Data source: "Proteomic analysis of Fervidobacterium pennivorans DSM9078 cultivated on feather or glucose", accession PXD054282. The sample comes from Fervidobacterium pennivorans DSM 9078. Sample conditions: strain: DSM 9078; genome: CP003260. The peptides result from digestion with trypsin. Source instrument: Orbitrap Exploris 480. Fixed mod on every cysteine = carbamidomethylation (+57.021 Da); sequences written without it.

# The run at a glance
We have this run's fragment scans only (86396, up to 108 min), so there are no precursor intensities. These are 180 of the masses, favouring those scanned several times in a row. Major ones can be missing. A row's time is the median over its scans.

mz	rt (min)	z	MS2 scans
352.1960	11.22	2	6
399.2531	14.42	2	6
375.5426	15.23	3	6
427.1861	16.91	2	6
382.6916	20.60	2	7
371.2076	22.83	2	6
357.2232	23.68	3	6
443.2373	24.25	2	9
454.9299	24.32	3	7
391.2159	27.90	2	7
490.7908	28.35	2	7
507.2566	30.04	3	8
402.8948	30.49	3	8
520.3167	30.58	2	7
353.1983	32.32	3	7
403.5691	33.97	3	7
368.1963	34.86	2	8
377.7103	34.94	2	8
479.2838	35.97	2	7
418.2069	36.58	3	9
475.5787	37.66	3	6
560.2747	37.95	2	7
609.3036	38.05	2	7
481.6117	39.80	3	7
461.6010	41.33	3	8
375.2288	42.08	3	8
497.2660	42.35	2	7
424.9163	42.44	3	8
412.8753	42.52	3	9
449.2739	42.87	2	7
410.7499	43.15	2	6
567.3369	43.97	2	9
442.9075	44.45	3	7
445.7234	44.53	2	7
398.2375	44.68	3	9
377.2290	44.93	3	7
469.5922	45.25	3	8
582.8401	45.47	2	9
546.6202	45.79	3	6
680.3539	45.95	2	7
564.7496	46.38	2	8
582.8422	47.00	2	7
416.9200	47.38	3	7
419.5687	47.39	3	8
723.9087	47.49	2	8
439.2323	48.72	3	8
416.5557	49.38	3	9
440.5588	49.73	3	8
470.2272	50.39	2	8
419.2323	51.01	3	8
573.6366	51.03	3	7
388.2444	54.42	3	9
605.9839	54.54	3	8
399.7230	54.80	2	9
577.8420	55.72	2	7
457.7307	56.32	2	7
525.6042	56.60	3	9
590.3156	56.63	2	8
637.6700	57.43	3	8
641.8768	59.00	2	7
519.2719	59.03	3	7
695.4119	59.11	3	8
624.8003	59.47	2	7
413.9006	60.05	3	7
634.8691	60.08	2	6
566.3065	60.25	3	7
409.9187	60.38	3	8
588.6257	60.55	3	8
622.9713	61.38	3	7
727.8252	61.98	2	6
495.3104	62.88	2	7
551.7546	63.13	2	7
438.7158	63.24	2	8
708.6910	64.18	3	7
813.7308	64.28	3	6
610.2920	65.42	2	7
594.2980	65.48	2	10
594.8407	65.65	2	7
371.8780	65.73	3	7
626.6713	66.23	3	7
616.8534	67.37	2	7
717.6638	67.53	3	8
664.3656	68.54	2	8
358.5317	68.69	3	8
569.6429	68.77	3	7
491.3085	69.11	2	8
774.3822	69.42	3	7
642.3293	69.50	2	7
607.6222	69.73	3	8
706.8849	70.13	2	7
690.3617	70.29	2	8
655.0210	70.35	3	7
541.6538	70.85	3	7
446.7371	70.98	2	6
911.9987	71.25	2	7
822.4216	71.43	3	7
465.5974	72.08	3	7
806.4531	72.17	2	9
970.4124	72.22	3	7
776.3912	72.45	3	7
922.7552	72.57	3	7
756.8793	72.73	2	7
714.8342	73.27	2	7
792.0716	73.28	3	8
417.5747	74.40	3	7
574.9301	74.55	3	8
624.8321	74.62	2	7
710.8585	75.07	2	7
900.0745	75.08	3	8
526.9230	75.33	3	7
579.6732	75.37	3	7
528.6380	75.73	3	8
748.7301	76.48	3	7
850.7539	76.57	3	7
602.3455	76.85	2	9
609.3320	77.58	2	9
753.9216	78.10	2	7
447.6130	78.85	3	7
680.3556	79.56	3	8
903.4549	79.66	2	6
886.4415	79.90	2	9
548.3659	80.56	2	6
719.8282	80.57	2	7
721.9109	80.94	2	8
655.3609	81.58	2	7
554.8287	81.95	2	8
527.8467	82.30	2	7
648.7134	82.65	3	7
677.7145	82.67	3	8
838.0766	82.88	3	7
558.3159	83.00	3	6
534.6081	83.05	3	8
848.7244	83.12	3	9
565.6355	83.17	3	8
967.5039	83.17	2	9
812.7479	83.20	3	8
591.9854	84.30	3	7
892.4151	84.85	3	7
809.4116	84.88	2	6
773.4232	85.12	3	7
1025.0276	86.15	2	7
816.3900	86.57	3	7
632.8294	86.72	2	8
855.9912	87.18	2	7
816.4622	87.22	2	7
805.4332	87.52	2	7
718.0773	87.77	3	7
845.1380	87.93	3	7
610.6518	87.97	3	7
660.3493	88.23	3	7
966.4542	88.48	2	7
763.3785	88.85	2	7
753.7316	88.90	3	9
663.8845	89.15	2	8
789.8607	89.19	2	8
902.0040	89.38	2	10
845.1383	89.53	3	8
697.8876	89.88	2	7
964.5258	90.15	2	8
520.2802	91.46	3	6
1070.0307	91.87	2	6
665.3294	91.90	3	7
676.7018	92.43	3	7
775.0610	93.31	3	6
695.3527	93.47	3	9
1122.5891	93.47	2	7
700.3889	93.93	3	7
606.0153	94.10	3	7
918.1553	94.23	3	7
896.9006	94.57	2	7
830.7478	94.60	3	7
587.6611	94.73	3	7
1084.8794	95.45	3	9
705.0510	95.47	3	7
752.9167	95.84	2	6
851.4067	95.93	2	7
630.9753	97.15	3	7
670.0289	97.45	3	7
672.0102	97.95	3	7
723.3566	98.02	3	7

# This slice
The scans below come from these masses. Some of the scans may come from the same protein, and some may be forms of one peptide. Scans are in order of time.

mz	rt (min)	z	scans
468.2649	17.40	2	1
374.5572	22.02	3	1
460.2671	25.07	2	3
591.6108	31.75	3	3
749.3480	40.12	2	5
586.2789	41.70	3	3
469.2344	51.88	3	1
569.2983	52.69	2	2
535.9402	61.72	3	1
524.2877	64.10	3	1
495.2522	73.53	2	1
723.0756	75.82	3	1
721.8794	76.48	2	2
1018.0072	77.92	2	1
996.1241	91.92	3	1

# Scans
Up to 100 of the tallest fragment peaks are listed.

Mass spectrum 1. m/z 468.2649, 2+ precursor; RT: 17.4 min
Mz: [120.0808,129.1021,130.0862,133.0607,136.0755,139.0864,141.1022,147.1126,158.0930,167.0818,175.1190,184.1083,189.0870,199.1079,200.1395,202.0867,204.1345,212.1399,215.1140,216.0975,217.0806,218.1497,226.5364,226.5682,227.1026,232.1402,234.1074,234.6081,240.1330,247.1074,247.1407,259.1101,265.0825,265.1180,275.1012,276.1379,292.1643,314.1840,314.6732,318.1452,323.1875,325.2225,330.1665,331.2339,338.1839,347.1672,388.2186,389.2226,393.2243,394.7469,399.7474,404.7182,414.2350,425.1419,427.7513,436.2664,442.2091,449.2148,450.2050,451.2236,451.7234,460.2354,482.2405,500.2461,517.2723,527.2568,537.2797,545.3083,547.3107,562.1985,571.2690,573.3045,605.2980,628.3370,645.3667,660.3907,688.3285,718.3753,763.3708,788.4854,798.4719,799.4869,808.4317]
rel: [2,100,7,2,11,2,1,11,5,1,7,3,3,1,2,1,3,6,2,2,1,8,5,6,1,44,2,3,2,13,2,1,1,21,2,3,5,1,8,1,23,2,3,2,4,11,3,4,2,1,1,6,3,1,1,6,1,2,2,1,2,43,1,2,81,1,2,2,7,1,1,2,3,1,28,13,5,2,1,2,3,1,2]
Fragment annotation: [(147.1126, "y1 +K"), (218.1497, "y2 +A"), (331.2339, "y3 +I"), (547.3107, "y5 +SE"), (660.3907, "y6 +I"), (788.4854, "y7 +K"), (394.7469, "y7 2+"), (276.1379, "b2 +M[Oxidation]K"), (389.2226, "b3 +I"), (605.2980, "b5 +SE"), (718.3753, "b6 +I"), (129.1021, "y1-H2O"), (130.0862, "y1-NH3"), (200.1395, "y2-H2O"), (212.1399, "b2-CH4SO"), (259.1101, "b2-NH3"), (325.2225, "b3-CH4SO"), (436.2664, "precursor-CH4SO 2+")]
Peptide matches:
1. M[Oxidation]KISEIAK - 90%
Source protein: DRTGG domain-containing protein (Ferpe_1006, H9UC72)

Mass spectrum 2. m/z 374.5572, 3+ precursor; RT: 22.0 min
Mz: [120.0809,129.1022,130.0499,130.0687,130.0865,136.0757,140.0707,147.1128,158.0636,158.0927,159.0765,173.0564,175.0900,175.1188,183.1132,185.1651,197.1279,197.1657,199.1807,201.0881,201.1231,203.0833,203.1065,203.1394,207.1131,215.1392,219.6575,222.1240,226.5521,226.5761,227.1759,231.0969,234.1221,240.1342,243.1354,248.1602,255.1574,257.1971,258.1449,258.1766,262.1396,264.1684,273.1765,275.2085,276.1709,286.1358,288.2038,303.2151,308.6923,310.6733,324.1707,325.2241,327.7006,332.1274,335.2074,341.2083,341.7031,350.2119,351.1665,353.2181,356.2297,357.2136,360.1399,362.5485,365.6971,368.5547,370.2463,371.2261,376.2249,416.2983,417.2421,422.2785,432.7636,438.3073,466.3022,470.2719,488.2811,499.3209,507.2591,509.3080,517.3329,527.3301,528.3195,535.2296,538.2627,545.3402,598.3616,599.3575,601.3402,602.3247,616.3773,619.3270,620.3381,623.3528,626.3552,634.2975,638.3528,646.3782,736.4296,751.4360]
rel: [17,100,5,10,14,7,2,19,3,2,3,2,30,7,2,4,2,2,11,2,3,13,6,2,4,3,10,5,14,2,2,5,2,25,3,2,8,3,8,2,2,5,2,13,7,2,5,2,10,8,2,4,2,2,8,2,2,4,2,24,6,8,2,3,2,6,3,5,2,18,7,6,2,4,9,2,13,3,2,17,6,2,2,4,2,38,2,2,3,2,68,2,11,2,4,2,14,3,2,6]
Fragment annotation: [(147.1128, "y1 +K"), (275.2085, "y2 +K"), (422.2785, "y3 +F"), (509.3080, "y4 +S"), (255.1574, "y4 2+"), (638.3528, "y5 +E"), (751.4360, "y6 +I"), (376.2249, "y6 2+"), (432.7636, "y7 2+ +I"), (258.1449, "b2 +EK"), (371.2261, "b3 +I"), (488.2811, "b8 2+"), (129.1022, "y1-H2O"), (130.0865, "y1-NH3"), (257.1971, "y2-H2O"), (620.3381, "y5-H2O"), (310.6733, "y5-H2O 2+"), (240.1342, "b2-H2O"), (353.2181, "b3-H2O"), (466.3022, "b4-H2O"), (368.5547, "precursor-H2O 3+"), (120.0809, "imm F")]
Peptide matches:
1. EKIIESFKK - 99%
Source protein: Asp23/Gls24 family envelope stress response protein (Ferpe_0904, H9UBX2)

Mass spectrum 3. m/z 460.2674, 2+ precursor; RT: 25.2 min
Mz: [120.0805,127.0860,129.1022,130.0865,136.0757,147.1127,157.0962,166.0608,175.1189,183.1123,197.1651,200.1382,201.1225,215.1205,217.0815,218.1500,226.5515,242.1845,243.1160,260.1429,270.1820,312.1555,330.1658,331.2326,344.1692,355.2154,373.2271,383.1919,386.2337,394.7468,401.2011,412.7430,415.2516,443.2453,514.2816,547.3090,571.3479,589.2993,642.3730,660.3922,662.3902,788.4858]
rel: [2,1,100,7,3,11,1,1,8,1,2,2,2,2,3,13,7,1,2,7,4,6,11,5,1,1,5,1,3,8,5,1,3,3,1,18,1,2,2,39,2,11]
Compared with scan 1, this peptide measures about 16.00 Da lighter. Shared peaks include that scan's y1, y2, y3, y5, y6, y7 and y7 2+. Moved by the same mass: that scan's b2 to 260.1429, b3 to 373.2271, b5 to 589.2993.
Fragment annotation: [(147.1127, "y1 +K"), (218.1500, "y2 +A"), (331.2326, "y3 +I"), (547.3090, "y5 +SE"), (660.3922, "y6 +I"), (788.4858, "y7 +K"), (394.7468, "y7 2+"), (260.1429, "b2 +MK"), (373.2271, "b3 +I"), (589.2993, "b5 +SE"), (129.1022, "y1-H2O"), (130.0865, "y1-NH3"), (200.1382, "y2-H2O"), (201.1225, "y2-NH3"), (443.2453, "y4-NH3"), (386.2337, "y7-NH3 2+"), (243.1160, "b2-NH3"), (355.2154, "b3-H2O"), (217.0815, "internal SE"), (242.1845, "internal KI"), (312.1555, "internal ISE-H2O"), (330.1658, "internal ISE"), (401.2011, "internal SEIA")]
Peptide matches:
1. MKISEIAK - 99%
Source protein: DRTGG domain-containing protein (Ferpe_1006, H9UC72)

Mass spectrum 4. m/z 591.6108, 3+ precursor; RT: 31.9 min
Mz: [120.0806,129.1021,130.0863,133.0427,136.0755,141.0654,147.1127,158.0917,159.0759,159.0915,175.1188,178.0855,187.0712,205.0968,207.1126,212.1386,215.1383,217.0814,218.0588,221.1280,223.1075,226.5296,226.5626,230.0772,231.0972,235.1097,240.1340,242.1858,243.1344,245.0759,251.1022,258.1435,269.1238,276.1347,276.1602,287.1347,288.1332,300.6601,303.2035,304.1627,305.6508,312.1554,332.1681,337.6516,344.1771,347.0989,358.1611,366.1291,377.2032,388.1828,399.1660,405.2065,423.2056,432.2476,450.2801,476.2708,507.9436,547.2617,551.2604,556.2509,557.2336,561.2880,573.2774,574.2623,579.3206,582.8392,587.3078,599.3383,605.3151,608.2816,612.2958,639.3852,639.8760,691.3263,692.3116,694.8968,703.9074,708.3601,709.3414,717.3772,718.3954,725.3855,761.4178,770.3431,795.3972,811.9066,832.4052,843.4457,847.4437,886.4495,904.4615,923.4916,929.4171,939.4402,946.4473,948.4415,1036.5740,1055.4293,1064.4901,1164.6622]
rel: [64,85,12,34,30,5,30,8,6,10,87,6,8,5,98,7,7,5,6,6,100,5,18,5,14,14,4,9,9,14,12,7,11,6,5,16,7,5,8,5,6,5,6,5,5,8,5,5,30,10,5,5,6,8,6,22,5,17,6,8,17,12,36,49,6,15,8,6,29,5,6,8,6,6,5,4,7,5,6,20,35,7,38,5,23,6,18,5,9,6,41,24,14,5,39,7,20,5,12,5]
Fragment annotation: [(147.1127, "y1 +K"), (276.1602, "y2 +E"), (377.2032, "y3 +T"), (476.2708, "y4 +V"), (605.3151, "y5 +E"), (718.3954, "y6 +I"), (847.4437, "y7 +E"), (904.4615, "y8 +G"), (1064.4901, "y9 +C"), (276.1347, "b2 +M[Oxidation]K"), (423.2056, "b3 +F"), (551.2604, "b4 +Q"), (608.2816, "b5 +G"), (709.3414, "b6 +T"), (1055.4293, "b9 +CGE"), (129.1021, "y1-H2O"), (130.0863, "y1-NH3"), (258.1435, "y2-H2O"), (587.3078, "y5-H2O"), (886.4495, "y8-H2O"), (574.2623, "y10-H2O 2+"), (212.1386, "b2-CH4SO"), (691.3263, "b6-H2O"), (692.3116, "b6-NH3"), (269.1238, "internal QGT-H2O"), (287.1347, "internal QGT"), (347.0989, "internal CGE"), (120.0806, "imm F"), (133.0427, "imm C(cam)")]
Peptide matches:
1. M[Oxidation]KFQGTCGEIEVTEK - 99%
Source protein: Asp23/Gls24 family envelope stress response protein (Ferpe_0904, H9UBX2)

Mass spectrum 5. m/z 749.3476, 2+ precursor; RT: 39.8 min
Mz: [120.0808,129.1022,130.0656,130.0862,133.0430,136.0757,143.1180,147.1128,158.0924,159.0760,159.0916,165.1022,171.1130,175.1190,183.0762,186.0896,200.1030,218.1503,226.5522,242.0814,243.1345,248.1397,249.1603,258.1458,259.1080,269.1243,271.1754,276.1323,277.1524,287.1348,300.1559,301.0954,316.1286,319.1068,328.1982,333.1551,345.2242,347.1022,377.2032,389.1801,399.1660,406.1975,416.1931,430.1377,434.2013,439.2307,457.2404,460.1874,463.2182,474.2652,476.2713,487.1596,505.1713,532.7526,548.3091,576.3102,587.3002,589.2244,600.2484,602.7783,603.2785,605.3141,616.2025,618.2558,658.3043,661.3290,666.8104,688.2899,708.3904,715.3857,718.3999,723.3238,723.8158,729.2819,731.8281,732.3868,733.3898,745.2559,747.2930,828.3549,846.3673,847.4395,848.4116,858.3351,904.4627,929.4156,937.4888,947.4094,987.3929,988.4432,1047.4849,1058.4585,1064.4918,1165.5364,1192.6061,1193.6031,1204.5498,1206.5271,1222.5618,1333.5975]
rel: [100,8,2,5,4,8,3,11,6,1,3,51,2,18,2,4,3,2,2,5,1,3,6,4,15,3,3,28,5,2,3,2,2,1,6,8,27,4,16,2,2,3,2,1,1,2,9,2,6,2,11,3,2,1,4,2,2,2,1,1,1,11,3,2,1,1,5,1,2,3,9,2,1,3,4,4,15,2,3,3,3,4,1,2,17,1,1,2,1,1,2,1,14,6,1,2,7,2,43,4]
Relative to scan 4, the neutral mass is about 275.13 Da lighter. Recurring here: scan 4's y1, y3, y4, y5, y6, y7, y8 and y9. Shifted by that mass: that scan's b4 to 276.1323 (b2 here), b5 to 333.1551 (b3 here), b6 to 434.2013 (b4 here).
Fragment annotation: [(147.1128, "y1 +K"), (377.2032, "y3 +TE"), (476.2713, "y4 +V"), (605.3141, "y5 +E"), (718.3999, "y6 +I"), (847.4395, "y7 +E"), (904.4627, "y8 +G"), (1064.4918, "y9 +C"), (532.7526, "y9 2+"), (1165.5364, "y10 +T"), (276.1323, "b2 +FQ"), (333.1551, "b3 +G"), (434.2013, "b4 +T"), (129.1022, "y1-H2O"), (130.0862, "y1-NH3"), (258.1458, "y2-H2O"), (587.3002, "y5-H2O"), (602.7783, "y11-H2O 2+"), (666.8104, "y12-H2O 2+"), (259.1080, "b2-NH3"), (316.1286, "b3-NH3"), (416.1931, "b4-H2O"), (248.1397, "a2"), (159.0760, "internal GT"), (243.1345, "internal EI"), (269.1243, "internal QGT-H2O"), (287.1348, "internal QGT"), (300.1559, "internal GEI"), (301.0954, "internal GTC-H2O"), (319.1068, "internal GTC"), (347.1022, "internal CGE"), (460.1874, "internal CGEI"), (120.0808, "imm F"), (133.0430, "imm C(cam)"), (603.2785, "y11-H2O 2+ M+1")]
Peptide matches:
1. FQGTCGEIEVTEK - 99%
Source protein: Asp23/Gls24 family envelope stress response protein (Ferpe_0904, H9UBX2)

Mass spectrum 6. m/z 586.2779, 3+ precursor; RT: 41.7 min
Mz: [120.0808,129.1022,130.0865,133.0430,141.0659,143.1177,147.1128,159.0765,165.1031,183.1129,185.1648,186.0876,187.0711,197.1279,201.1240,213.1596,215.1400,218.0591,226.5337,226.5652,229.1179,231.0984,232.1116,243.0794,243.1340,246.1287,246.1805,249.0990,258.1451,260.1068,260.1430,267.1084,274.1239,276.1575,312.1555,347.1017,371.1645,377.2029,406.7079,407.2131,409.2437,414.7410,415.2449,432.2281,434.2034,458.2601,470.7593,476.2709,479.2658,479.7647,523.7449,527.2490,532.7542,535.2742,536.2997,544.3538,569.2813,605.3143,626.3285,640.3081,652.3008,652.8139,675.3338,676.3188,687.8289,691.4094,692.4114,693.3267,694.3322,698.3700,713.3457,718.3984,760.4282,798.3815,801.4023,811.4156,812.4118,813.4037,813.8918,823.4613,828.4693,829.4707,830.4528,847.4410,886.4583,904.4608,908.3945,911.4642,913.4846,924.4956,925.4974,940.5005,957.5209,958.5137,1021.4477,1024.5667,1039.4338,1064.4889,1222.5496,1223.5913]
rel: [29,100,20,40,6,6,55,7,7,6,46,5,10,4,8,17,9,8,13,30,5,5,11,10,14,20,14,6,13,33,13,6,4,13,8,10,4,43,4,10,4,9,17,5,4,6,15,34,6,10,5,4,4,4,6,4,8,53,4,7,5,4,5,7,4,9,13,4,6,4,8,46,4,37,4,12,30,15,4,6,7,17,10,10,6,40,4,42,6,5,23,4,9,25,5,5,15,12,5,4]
Against scan 4, this peptide measures about 16.00 Da lighter. The peaks in common include that scan's y2, y3, y4, y5, y6, y7, y8 and y9. Moved by the same mass: that scan's b2 to 260.1430, b3 to 407.2131, b4 to 535.2742, b9 to 1039.4338.
Fragment annotation: [(147.1128, "y1 +K"), (276.1575, "y2 +E"), (377.2029, "y3 +T"), (476.2709, "y4 +V"), (605.3143, "y5 +E"), (718.3984, "y6 +I"), (847.4410, "y7 +E"), (904.4608, "y8 +G"), (1064.4889, "y9 +C"), (532.7542, "y9 2+"), (1222.5496, "y11 +GT"), (813.4037, "y14 2+ +KFQ"), (260.1430, "b2 +MK"), (407.2131, "b3 +F"), (535.2742, "b4 +Q"), (1039.4338, "b9"), (129.1022, "y1-H2O"), (130.0865, "y1-NH3"), (258.1451, "y2-H2O"), (458.2601, "y4-H2O"), (886.4583, "y8-H2O"), (523.7449, "y9-H2O 2+"), (675.3338, "b6-H2O"), (676.3188, "b6-NH3"), (347.1017, "internal CGE"), (434.2034, "internal FQGT"), (120.0808, "imm F"), (133.0430, "imm C(cam)")]
Peptide matches:
1. MKFQGTCGEIEVTEK - 99%
Source protein: Asp23/Gls24 family envelope stress response protein (Ferpe_0904, H9UBX2)
Probably co-isolated: VCLGTACYVK (2+, m/z 585.79): y2 246.1805, b2 260.1068, y3 409.2437, y5 640.3081, y7 798.3815, y8 911.4642

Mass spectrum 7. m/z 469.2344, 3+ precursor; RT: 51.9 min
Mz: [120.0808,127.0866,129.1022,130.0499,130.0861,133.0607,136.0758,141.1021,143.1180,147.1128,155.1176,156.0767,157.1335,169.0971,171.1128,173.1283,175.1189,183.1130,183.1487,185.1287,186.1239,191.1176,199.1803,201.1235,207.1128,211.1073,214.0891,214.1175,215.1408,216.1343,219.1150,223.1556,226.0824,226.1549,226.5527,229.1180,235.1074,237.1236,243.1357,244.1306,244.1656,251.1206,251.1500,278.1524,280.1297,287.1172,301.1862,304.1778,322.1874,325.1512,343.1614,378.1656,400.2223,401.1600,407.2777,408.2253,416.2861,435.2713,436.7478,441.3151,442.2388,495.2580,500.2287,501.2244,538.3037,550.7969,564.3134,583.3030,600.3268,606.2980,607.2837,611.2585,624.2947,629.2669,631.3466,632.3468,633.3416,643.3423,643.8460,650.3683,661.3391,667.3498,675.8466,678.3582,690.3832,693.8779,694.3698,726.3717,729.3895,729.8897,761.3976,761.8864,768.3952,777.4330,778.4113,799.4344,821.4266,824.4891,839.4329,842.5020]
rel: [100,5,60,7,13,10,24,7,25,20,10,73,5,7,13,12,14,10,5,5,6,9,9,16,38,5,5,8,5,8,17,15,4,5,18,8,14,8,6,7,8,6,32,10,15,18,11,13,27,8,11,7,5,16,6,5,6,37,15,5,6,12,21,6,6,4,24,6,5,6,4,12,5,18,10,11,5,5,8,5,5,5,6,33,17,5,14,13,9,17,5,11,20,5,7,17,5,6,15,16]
Fragment annotation: [(156.0767, "y1 +H"), (287.1172, "y2 +M"), (401.1600, "y3 +N"), (500.2287, "y4 +V"), (629.2669, "y5 +E"), (251.1500, "b2 +HL"), (322.1874, "b3 +A"), (435.2713, "b4 +L"), (564.3134, "b5 +E"), (678.3582, "b6 +N"), (611.2585, "y5-H2O"), (304.1778, "b3-H2O"), (223.1556, "a2"), (407.2777, "a4"), (325.1512, "internal ENV-H2O"), (343.1614, "internal ENV")]
Peptide matches:
1. HLALENVEVNMH - 99%
Source protein: Asp23/Gls24 family envelope stress response protein (Ferpe_0904, H9UBX2)

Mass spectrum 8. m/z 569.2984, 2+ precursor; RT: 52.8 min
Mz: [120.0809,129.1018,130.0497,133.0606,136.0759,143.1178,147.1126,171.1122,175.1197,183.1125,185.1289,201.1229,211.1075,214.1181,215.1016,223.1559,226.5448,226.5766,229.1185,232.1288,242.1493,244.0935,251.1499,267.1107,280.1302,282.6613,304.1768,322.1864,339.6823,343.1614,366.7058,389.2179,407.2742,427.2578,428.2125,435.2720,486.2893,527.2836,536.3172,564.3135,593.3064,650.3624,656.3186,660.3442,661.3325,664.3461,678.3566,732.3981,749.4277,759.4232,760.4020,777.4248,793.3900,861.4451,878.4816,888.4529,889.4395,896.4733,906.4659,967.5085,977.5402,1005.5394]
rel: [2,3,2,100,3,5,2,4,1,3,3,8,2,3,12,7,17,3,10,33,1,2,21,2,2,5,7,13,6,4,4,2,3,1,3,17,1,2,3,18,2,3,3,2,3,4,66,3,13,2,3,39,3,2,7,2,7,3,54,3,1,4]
Relative to scan 7, the neutral mass is about 268.10 Da lighter. The peaks in common include that scan's b2, b3, b4, b5 and b6. Moved by the same mass: scan 7's y3 to 133.0606 (y1 here), y4 to 232.1288 (y2 here).
Fragment annotation: [(133.0606, "y1 +N"), (232.1288, "y2 +V"), (251.1499, "b2 +HL"), (322.1864, "b3 +A"), (435.2720, "b4 +L"), (564.3135, "b5 +E"), (282.6613, "b5 2+"), (678.3566, "b6 +N"), (339.6823, "b6 2+"), (777.4248, "b7 +V"), (389.2179, "b7 2+"), (906.4659, "b8 +E"), (1005.5394, "b9 +V"), (214.1181, "y2-H2O"), (215.1016, "y2-NH3"), (343.1614, "y3-H2O"), (304.1768, "b3-H2O"), (660.3442, "b6-H2O"), (661.3325, "b6-NH3"), (760.4020, "b7-NH3"), (888.4529, "b8-H2O"), (889.4395, "b8-NH3"), (223.1559, "a2"), (407.2742, "a4"), (536.3172, "a5"), (650.3624, "a6"), (749.4277, "a7"), (977.5402, "a9"), (185.1289, "internal LA"), (201.1229, "internal VE-CO"), (211.1075, "internal VE-H2O"), (229.1185, "internal VE"), (244.0935, "internal EN"), (427.2578, "internal LALE"), (428.2125, "internal ALEN")]
Peptide matches:
1. HLALENVEVN - 99%
Source protein: Asp23/Gls24 family envelope stress response protein (Ferpe_0904, H9UBX2)

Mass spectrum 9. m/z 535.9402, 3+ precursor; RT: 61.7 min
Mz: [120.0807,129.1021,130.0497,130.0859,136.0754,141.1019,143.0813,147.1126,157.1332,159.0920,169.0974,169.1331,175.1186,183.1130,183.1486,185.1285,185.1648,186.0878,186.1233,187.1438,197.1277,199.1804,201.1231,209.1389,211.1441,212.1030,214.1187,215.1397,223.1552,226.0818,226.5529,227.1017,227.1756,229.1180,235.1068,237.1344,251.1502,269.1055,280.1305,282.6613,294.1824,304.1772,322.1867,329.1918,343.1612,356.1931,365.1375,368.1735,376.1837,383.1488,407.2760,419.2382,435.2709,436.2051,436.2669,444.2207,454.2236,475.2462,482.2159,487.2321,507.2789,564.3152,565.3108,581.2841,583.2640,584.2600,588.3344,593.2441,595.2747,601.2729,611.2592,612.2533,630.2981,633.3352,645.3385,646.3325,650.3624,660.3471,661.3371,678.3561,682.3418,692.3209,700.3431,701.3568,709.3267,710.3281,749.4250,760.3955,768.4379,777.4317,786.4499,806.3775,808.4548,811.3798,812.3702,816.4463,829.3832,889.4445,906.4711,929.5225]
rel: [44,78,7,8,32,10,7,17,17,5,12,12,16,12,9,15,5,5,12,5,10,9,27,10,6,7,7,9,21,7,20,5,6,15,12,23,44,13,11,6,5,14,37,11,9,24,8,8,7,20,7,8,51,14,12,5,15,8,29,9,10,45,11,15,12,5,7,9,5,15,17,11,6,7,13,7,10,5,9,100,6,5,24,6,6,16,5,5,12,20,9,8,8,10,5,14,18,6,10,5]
Compared with scan 7, the neutral mass is about 200.12 Da heavier. Recurring here: that scan's b2, b3, b4, b5 and b6. Shifted by that mass: that scan's y1 to 356.1931 (y3 here), y2 to 487.2321 (y4 here), y3 to 601.2729 (y5 here), y4 to 700.3431 (y6 here), y5 to 829.3832 (y7 here).
Fragment annotation: [(356.1931, "y3 +HVT"), (487.2321, "y4 +M"), (601.2729, "y5 +N"), (700.3431, "y6 +V"), (829.3832, "y7 +E"), (251.1502, "b2 +HL"), (322.1867, "b3 +A"), (435.2709, "b4 +L"), (564.3152, "b5 +E"), (282.6613, "b5 2+"), (678.3561, "b6 +N"), (777.4317, "b7 +V"), (906.4711, "b8 +E"), (201.1231, "y2-H2O"), (583.2640, "y5-H2O"), (682.3418, "y6-H2O"), (811.3798, "y7-H2O"), (812.3702, "y7-NH3"), (304.1772, "b3-H2O"), (660.3471, "b6-H2O"), (661.3371, "b6-NH3"), (760.3955, "b7-NH3"), (889.4445, "b8-NH3"), (223.1552, "a2"), (407.2760, "a4"), (650.3624, "a6"), (749.4250, "a7"), (343.1612, "internal ENV"), (368.1735, "internal MHV"), (383.1488, "internal NMH"), (482.2159, "internal VNMH")]
Peptide matches:
1. HLALENVEVNMHVT - 99%
Source protein: Asp23/Gls24 family envelope stress response protein (Ferpe_0904, H9UBX2)

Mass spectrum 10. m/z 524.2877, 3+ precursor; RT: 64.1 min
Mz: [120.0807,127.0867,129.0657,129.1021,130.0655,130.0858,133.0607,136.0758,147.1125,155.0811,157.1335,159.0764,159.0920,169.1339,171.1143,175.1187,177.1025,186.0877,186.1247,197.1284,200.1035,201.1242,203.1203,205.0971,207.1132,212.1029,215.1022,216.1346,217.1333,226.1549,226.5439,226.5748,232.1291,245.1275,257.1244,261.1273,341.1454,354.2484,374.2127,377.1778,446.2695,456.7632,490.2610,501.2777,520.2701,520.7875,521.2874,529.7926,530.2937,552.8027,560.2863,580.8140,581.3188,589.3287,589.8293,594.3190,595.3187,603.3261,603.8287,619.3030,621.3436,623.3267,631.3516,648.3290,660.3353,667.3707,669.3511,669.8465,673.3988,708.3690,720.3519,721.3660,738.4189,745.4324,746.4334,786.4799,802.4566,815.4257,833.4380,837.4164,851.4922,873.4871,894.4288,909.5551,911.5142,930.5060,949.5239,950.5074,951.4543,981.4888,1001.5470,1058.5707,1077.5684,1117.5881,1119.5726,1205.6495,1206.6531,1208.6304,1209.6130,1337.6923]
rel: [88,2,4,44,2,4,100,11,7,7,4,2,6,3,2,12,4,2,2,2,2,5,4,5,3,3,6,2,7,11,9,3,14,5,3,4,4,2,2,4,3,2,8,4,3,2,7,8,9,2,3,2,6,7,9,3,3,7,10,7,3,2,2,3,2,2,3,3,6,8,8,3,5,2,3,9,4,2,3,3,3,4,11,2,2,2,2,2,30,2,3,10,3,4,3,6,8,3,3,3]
Fragment annotation: [(175.1187, "y1 +R"), (377.1778, "y3 +SD"), (490.2610, "y4 +L"), (619.3030, "y5 +E"), (720.3519, "y6 +T"), (833.4380, "y7 +L"), (738.4189, "b6"), (815.4257, "y7-H2O"), (589.3287, "b10-NH3 2+"), (136.0758, "imm Y"), (589.8293, "b10-NH3 2+ M+1")]
Peptide matches:
1. KIVYYALTELSDR - 90%
Source protein: Asp23/Gls24 family envelope stress response protein (Ferpe_0904, H9UBX2)
Probably co-isolated: M[Oxidation]IINLSAIR (2+, m/z 523.81): b2 261.1273, b3 374.2127, y4 446.2695, y6 673.3988, y7 786.4799

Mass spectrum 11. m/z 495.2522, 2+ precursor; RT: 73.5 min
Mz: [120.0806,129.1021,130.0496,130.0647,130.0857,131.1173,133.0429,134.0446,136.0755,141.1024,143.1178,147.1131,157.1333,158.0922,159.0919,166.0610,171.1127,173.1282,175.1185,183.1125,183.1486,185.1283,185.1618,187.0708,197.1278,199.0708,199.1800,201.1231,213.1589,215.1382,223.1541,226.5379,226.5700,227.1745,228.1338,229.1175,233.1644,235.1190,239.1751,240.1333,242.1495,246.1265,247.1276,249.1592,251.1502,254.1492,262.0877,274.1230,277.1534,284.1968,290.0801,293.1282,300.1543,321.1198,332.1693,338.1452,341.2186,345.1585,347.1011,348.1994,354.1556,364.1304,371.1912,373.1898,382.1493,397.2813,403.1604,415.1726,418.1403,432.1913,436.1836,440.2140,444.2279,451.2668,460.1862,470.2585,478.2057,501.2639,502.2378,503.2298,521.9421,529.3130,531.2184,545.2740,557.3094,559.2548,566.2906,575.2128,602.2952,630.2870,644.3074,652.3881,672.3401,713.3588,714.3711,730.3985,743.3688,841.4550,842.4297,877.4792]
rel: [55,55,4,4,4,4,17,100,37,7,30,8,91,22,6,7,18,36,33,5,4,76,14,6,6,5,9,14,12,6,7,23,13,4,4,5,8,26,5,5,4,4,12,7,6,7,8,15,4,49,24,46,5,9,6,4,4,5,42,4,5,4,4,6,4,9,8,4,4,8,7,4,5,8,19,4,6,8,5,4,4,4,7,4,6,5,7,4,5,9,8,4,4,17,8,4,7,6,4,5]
Fragment annotation: [(134.0446, "y1 +D"), (247.1276, "y2 +L"), (185.1283, "b2 +AI"), (284.1968, "b3 +V"), (397.2813, "b4 +L"), (557.3094, "b5 +C"), (743.3688, "b7 +EG"), (229.1175, "y2-H2O"), (575.2128, "y5-H2O"), (157.1333, "a2"), (529.3130, "a5"), (300.1543, "internal EGL"), (347.1011, "internal CEG"), (373.1898, "internal VLC"), (460.1862, "internal LCEG"), (133.0429, "imm C(cam)")]
Peptide matches:
1. AIVLCEGLD - 98%
Source protein: DRTGG domain-containing protein (Ferpe_1006, H9UC72)

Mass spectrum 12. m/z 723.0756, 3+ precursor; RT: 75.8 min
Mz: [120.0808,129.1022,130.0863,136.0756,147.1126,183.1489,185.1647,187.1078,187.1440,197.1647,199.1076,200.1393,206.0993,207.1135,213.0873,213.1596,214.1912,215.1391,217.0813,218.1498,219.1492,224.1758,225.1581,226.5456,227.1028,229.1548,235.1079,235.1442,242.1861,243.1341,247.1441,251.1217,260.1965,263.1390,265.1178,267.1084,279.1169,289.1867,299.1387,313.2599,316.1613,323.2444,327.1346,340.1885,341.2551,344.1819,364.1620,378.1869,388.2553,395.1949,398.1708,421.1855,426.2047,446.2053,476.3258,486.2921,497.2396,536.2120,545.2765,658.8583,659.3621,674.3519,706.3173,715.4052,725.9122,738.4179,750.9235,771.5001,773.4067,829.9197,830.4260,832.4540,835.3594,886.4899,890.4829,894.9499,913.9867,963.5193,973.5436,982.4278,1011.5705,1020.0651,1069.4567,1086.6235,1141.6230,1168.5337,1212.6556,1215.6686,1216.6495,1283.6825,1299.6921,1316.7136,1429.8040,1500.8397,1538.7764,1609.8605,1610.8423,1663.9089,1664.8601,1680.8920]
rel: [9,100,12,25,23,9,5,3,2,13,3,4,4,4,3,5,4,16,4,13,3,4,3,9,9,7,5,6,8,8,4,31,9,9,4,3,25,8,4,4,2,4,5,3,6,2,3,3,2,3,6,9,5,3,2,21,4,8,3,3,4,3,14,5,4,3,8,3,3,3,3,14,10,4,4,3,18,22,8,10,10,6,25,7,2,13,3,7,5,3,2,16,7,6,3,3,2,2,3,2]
Compared with scan 10, this peptide measures about 596.36 Da heavier. Shared peaks include that scan's b6. Shifted by that mass: scan 10's y3 to 973.5436 (y9 here), y4 to 1086.6235 (y10 here), y5 to 1215.6686 (y11 here), y6 to 1316.7136 (y12 here), y7 to 1429.8040 (y13 here).
Fragment annotation: [(147.1126, "y1 +K"), (218.1498, "y2 +A"), (289.1867, "y3 +A"), (388.2553, "y4 +V"), (973.5436, "y9"), (1086.6235, "y10 +L"), (1215.6686, "y11 +E"), (1316.7136, "y12 +T"), (658.8583, "y12 2+"), (1429.8040, "y13 +L"), (715.4052, "y13 2+"), (1500.8397, "y14 +A"), (750.9235, "y14 2+"), (1663.9089, "y15 +Y"), (832.4540, "y15 2+"), (913.9867, "y16 2+ +Y"), (963.5193, "y17 2+ +V"), (1020.0651, "y18 2+ +I"), (242.1861, "b2 +KI"), (341.2551, "b3 +V"), (738.4179, "b6 +YYA"), (890.4829, "b15 2+"), (129.1022, "y1-H2O"), (130.0863, "y1-NH3"), (200.1393, "y2-H2O"), (1299.6921, "y12-NH3"), (224.1758, "b2-H2O"), (225.1581, "b2-NH3"), (323.2444, "b3-H2O"), (214.1912, "a2"), (313.2599, "a3"), (344.1819, "internal LTE"), (398.1708, "internal YYA"), (426.2047, "internal VYY"), (497.2396, "internal VYYA"), (136.0756, "imm Y"), (659.3621, "y12 2+ M+1")]
Peptide matches:
1. KIVYYALTELSDRLNVAAK - 99%
Source protein: Asp23/Gls24 family envelope stress response protein (Ferpe_0904, H9UBX2)
Probably co-isolated: MFVSFEGIDGCGK (2+, m/z 723.82): b2 279.1169, y3 364.1620, b3 378.1869, y4 421.1855, y5 536.2120, y7 706.3173, y8 835.3594, y9 982.4278, y10 1069.4567, y11 1168.5337

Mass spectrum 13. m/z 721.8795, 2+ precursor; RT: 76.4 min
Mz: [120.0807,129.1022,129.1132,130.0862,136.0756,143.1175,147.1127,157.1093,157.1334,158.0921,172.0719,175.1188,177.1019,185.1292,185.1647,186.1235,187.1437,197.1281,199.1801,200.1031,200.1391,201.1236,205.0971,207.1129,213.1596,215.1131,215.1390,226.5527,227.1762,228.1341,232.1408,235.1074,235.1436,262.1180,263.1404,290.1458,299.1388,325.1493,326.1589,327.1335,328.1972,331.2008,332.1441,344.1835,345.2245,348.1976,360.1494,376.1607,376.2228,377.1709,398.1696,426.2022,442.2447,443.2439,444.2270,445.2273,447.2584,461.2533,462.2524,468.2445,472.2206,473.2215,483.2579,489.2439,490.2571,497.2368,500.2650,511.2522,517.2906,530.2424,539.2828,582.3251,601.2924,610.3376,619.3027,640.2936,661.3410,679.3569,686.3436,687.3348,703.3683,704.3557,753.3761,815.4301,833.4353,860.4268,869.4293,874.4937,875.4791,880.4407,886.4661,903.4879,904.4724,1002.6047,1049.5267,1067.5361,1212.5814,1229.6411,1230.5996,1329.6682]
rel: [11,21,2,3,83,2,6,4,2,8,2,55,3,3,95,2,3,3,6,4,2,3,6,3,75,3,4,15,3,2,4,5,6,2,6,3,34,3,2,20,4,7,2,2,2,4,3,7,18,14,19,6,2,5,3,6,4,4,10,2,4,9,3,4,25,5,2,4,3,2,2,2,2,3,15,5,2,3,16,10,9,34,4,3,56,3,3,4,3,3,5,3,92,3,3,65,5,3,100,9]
Compared with scan 10, this peptide measures about 128.10 Da lighter. Shared peaks include that scan's y1, y4, y5 and y7.
Fragment annotation: [(175.1188, "y1 +R"), (290.1458, "y2 +D"), (490.2571, "y4 +LS"), (619.3027, "y5 +E"), (833.4353, "y7 +LT"), (904.4724, "y8 +A"), (1067.5361, "y9 +Y"), (1230.5996, "y10 +Y"), (1329.6682, "y11 +V"), (213.1596, "b2 +IV"), (376.2228, "b3 +Y"), (539.2828, "b4 +Y"), (157.1093, "y1-H2O"), (158.0921, "y1-NH3"), (360.1494, "y3-NH3"), (601.2924, "y5-H2O"), (815.4301, "y7-H2O"), (886.4661, "y8-H2O"), (444.2270, "y8-NH3 2+"), (1049.5267, "y9-H2O"), (1212.5814, "y10-H2O"), (185.1647, "a2"), (157.1334, "internal AL-CO"), (185.1292, "internal AL"), (187.1437, "internal LT-CO"), (197.1281, "internal LT-H2O"), (201.1236, "internal LS"), (207.1129, "internal YA-CO"), (215.1390, "internal LT"), (235.1074, "internal YA"), (235.1436, "internal VY-CO"), (263.1404, "internal VY"), (299.1388, "internal YY-CO"), (327.1335, "internal YY"), (344.1835, "internal LTE"), (398.1696, "internal YYA"), (426.2022, "internal VYY"), (497.2368, "internal VYYA"), (511.2522, "internal YYAL"), (129.1132, "imm R"), (136.0756, "imm Y")]
Peptide matches:
1. IVYYALTELSDR - 99%
Source protein: Asp23/Gls24 family envelope stress response protein (Ferpe_0904, H9UBX2)

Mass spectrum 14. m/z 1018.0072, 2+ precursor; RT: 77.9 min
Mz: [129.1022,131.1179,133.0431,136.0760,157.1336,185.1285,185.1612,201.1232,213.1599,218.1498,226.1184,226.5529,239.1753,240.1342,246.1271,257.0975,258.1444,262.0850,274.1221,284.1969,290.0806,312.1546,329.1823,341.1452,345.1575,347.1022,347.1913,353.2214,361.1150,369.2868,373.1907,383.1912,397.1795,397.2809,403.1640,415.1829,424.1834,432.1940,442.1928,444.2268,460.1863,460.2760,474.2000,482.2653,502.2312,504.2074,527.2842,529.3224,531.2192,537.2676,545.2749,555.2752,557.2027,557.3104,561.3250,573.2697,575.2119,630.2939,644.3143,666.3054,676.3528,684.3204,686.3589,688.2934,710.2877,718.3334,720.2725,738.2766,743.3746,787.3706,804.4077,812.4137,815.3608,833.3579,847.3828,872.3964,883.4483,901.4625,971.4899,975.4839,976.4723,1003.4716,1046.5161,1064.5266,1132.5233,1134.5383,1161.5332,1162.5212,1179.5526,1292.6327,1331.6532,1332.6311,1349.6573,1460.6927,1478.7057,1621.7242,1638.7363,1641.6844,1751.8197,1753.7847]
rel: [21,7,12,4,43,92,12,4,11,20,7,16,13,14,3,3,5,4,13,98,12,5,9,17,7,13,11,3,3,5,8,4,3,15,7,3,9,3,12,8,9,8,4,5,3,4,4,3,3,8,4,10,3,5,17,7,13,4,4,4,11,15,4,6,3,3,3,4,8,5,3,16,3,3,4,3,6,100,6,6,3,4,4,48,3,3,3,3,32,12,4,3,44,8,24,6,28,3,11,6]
Compared with scan 11, the neutral mass is about 1045.51 Da heavier. Shared peaks include that scan's b2, b3, b4, b5 and b7. Shifted by that mass: scan 11's y1 to 1179.5526 (y10 here), y2 to 1292.6327 (y11 here).
Fragment annotation: [(218.1498, "y2 +KA"), (347.1913, "y3 +E"), (460.2760, "y4 +I"), (561.3250, "y5 +T"), (676.3528, "y6 +D"), (804.4077, "y7 +Q"), (901.4625, "y8 +P"), (1064.5266, "y9 +Y"), (1179.5526, "y10 +D"), (1292.6327, "y11 +L"), (1349.6573, "y12 +G"), (1478.7057, "y13 +E"), (1638.7363, "y14 +C"), (1751.8197, "y15 +L"), (185.1285, "b2 +AI"), (284.1969, "b3 +V"), (397.2809, "b4 +L"), (557.3104, "b5 +C"), (686.3589, "b6 +E"), (743.3746, "b7 +G"), (971.4899, "b9 +LD"), (1134.5383, "b10 +Y"), (201.1232, "y2-NH3"), (329.1823, "y3-H2O"), (883.4483, "y8-H2O"), (1046.5161, "y9-H2O"), (1161.5332, "y10-H2O"), (1162.5212, "y10-NH3"), (1331.6532, "y12-H2O"), (1332.6311, "y12-NH3"), (1460.6927, "y13-H2O"), (157.1336, "a2"), (369.2868, "a4"), (213.1599, "internal IV"), (226.1184, "internal PQ"), (240.1342, "internal EK-H2O"), (246.1271, "internal LC-CO"), (258.1444, "internal EK"), (262.0850, "internal CE-CO"), (274.1221, "internal LC"), (290.0806, "internal CE"), (341.1452, "internal PQD"), (347.1022, "internal CEG"), (373.1907, "internal VLC"), (403.1640, "internal LCE"), (415.1829, "internal EGLD"), (442.1928, "internal PQDT"), (460.1863, "internal LCEG"), (502.2312, "internal VLCE"), (504.2074, "internal DYPQ"), (555.2752, "internal PQDTI"), (684.3204, "internal PQDTIE"), (133.0431, "imm C(cam)"), (136.0760, "imm Y")]
Peptide matches:
1. AIVLCEGLDYPQDTIEKA - 99%
Source protein: DRTGG domain-containing protein (Ferpe_1006, H9UC72)

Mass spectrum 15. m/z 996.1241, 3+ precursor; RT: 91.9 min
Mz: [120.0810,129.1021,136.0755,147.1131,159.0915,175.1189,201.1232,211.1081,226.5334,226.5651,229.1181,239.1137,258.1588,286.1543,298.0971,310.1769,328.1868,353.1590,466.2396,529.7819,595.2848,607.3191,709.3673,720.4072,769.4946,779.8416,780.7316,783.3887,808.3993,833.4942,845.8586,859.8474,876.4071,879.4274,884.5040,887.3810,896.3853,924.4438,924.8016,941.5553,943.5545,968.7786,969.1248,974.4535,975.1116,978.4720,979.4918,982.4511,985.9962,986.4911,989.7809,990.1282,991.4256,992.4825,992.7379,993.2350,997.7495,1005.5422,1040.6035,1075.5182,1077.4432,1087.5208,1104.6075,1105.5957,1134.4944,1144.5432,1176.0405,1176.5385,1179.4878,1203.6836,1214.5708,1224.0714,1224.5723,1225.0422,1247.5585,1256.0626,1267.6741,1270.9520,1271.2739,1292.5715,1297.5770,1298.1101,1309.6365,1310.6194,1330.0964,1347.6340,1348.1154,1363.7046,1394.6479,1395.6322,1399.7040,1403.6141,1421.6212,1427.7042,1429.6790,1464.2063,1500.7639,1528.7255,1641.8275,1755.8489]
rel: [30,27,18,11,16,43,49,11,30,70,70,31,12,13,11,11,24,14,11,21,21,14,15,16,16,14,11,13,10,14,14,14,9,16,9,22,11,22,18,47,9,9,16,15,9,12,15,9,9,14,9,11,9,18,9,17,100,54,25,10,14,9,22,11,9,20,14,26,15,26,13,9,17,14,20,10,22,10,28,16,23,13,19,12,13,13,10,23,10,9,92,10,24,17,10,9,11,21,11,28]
Fragment annotation: [(175.1189, "y1 +R"), (607.3191, "y5"), (720.4072, "y6 +L"), (833.4942, "y7 +L"), (1005.5422, "y9 +GD"), (1104.6075, "y10 +V"), (1267.6741, "y11 +Y"), (1427.7042, "y12 +C"), (1176.0405, "y19 2+"), (1256.0626, "y20 2+ +C"), (229.1181, "b2 +EV"), (328.1868, "b3 +V"), (887.3810, "b7"), (1179.4878, "b9 +YE"), (1292.5715, "b10 +I"), (1421.6212, "b11 +E"), (779.8416, "b12 2+ +H"), (859.8474, "b13 2+ +C"), (258.1588, "y2-CH4SO"), (769.4946, "y7-CH4SO"), (1363.7046, "y12-CH4SO"), (1500.7639, "y13-CH4SO"), (1247.5585, "y20-NH3 2+"), (211.1081, "b2-H2O"), (310.1769, "b3-H2O"), (1403.6141, "b11-H2O"), (201.1232, "a2"), (974.4535, "precursor-CH4SO 3+"), (989.7809, "precursor-H2O 3+"), (990.1282, "precursor-NH3 3+"), (120.0810, "imm F"), (136.0755, "imm Y"), (1176.5385, "y19 2+ M+1")]
Peptide matches:
1. EVVFCHDYEIEHCYVGDLLSVVM[Oxidation]R via the M+1 peak - 99%
Source protein: DRTGG domain-containing protein (Ferpe_1006, H9UC72)

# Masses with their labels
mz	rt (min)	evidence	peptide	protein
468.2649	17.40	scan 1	M[Oxidation]KISEIAK	DRTGG domain-containing protein (H9UC72)
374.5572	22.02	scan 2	EKIIESFKK	Asp23/Gls24 family envelope stress response protein (H9UBX2)
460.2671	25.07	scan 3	MKISEIAK	DRTGG domain-containing protein (H9UC72)
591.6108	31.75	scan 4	M[Oxidation]KFQGTCGEIEVTEK	Asp23/Gls24 family envelope stress response protein (H9UBX2)
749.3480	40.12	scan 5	FQGTCGEIEVTEK	Asp23/Gls24 family envelope stress response protein (H9UBX2)
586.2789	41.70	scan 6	MKFQGTCGEIEVTEK	Asp23/Gls24 family envelope stress response protein (H9UBX2)
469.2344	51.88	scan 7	HLALENVEVNMH	Asp23/Gls24 family envelope stress response protein (H9UBX2)
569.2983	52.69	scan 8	HLALENVEVN	Asp23/Gls24 family envelope stress response protein (H9UBX2)
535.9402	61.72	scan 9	HLALENVEVNMHVT	Asp23/Gls24 family envelope stress response protein (H9UBX2)
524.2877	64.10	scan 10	KIVYYALTELSDR	Asp23/Gls24 family envelope stress response protein (H9UBX2)
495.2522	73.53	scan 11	AIVLCEGLD	DRTGG domain-containing protein (H9UC72)
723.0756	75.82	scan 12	KIVYYALTELSDRLNVAAK	Asp23/Gls24 family envelope stress response protein (H9UBX2)
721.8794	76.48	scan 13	IVYYALTELSDR	Asp23/Gls24 family envelope stress response protein (H9UBX2)
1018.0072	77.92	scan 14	AIVLCEGLDYPQDTIEKA	DRTGG domain-containing protein (H9UC72)
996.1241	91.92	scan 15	EVVFCHDYEIEHCYVGDLLSVVM[Oxidation]R via the M+1 peak	DRTGG domain-containing protein (H9UC72)

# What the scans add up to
- Scans 1, 3, 11, 14 and 15: 4 peptides of DRTGG domain-containing protein (Ferpe_1006, H9UC72). These scans cover residues 1-8, 14-37 and 65-82 of its 109 residues.
- Scans 2, 4, 5, 6, 7, 8, 9, 10, 12 and 13: 9 peptides of Asp23/Gls24 family envelope stress response protein (Ferpe_0904, H9UBX2). These scans cover residues 1-15, 19-37 and 86-108 of its 111 residues.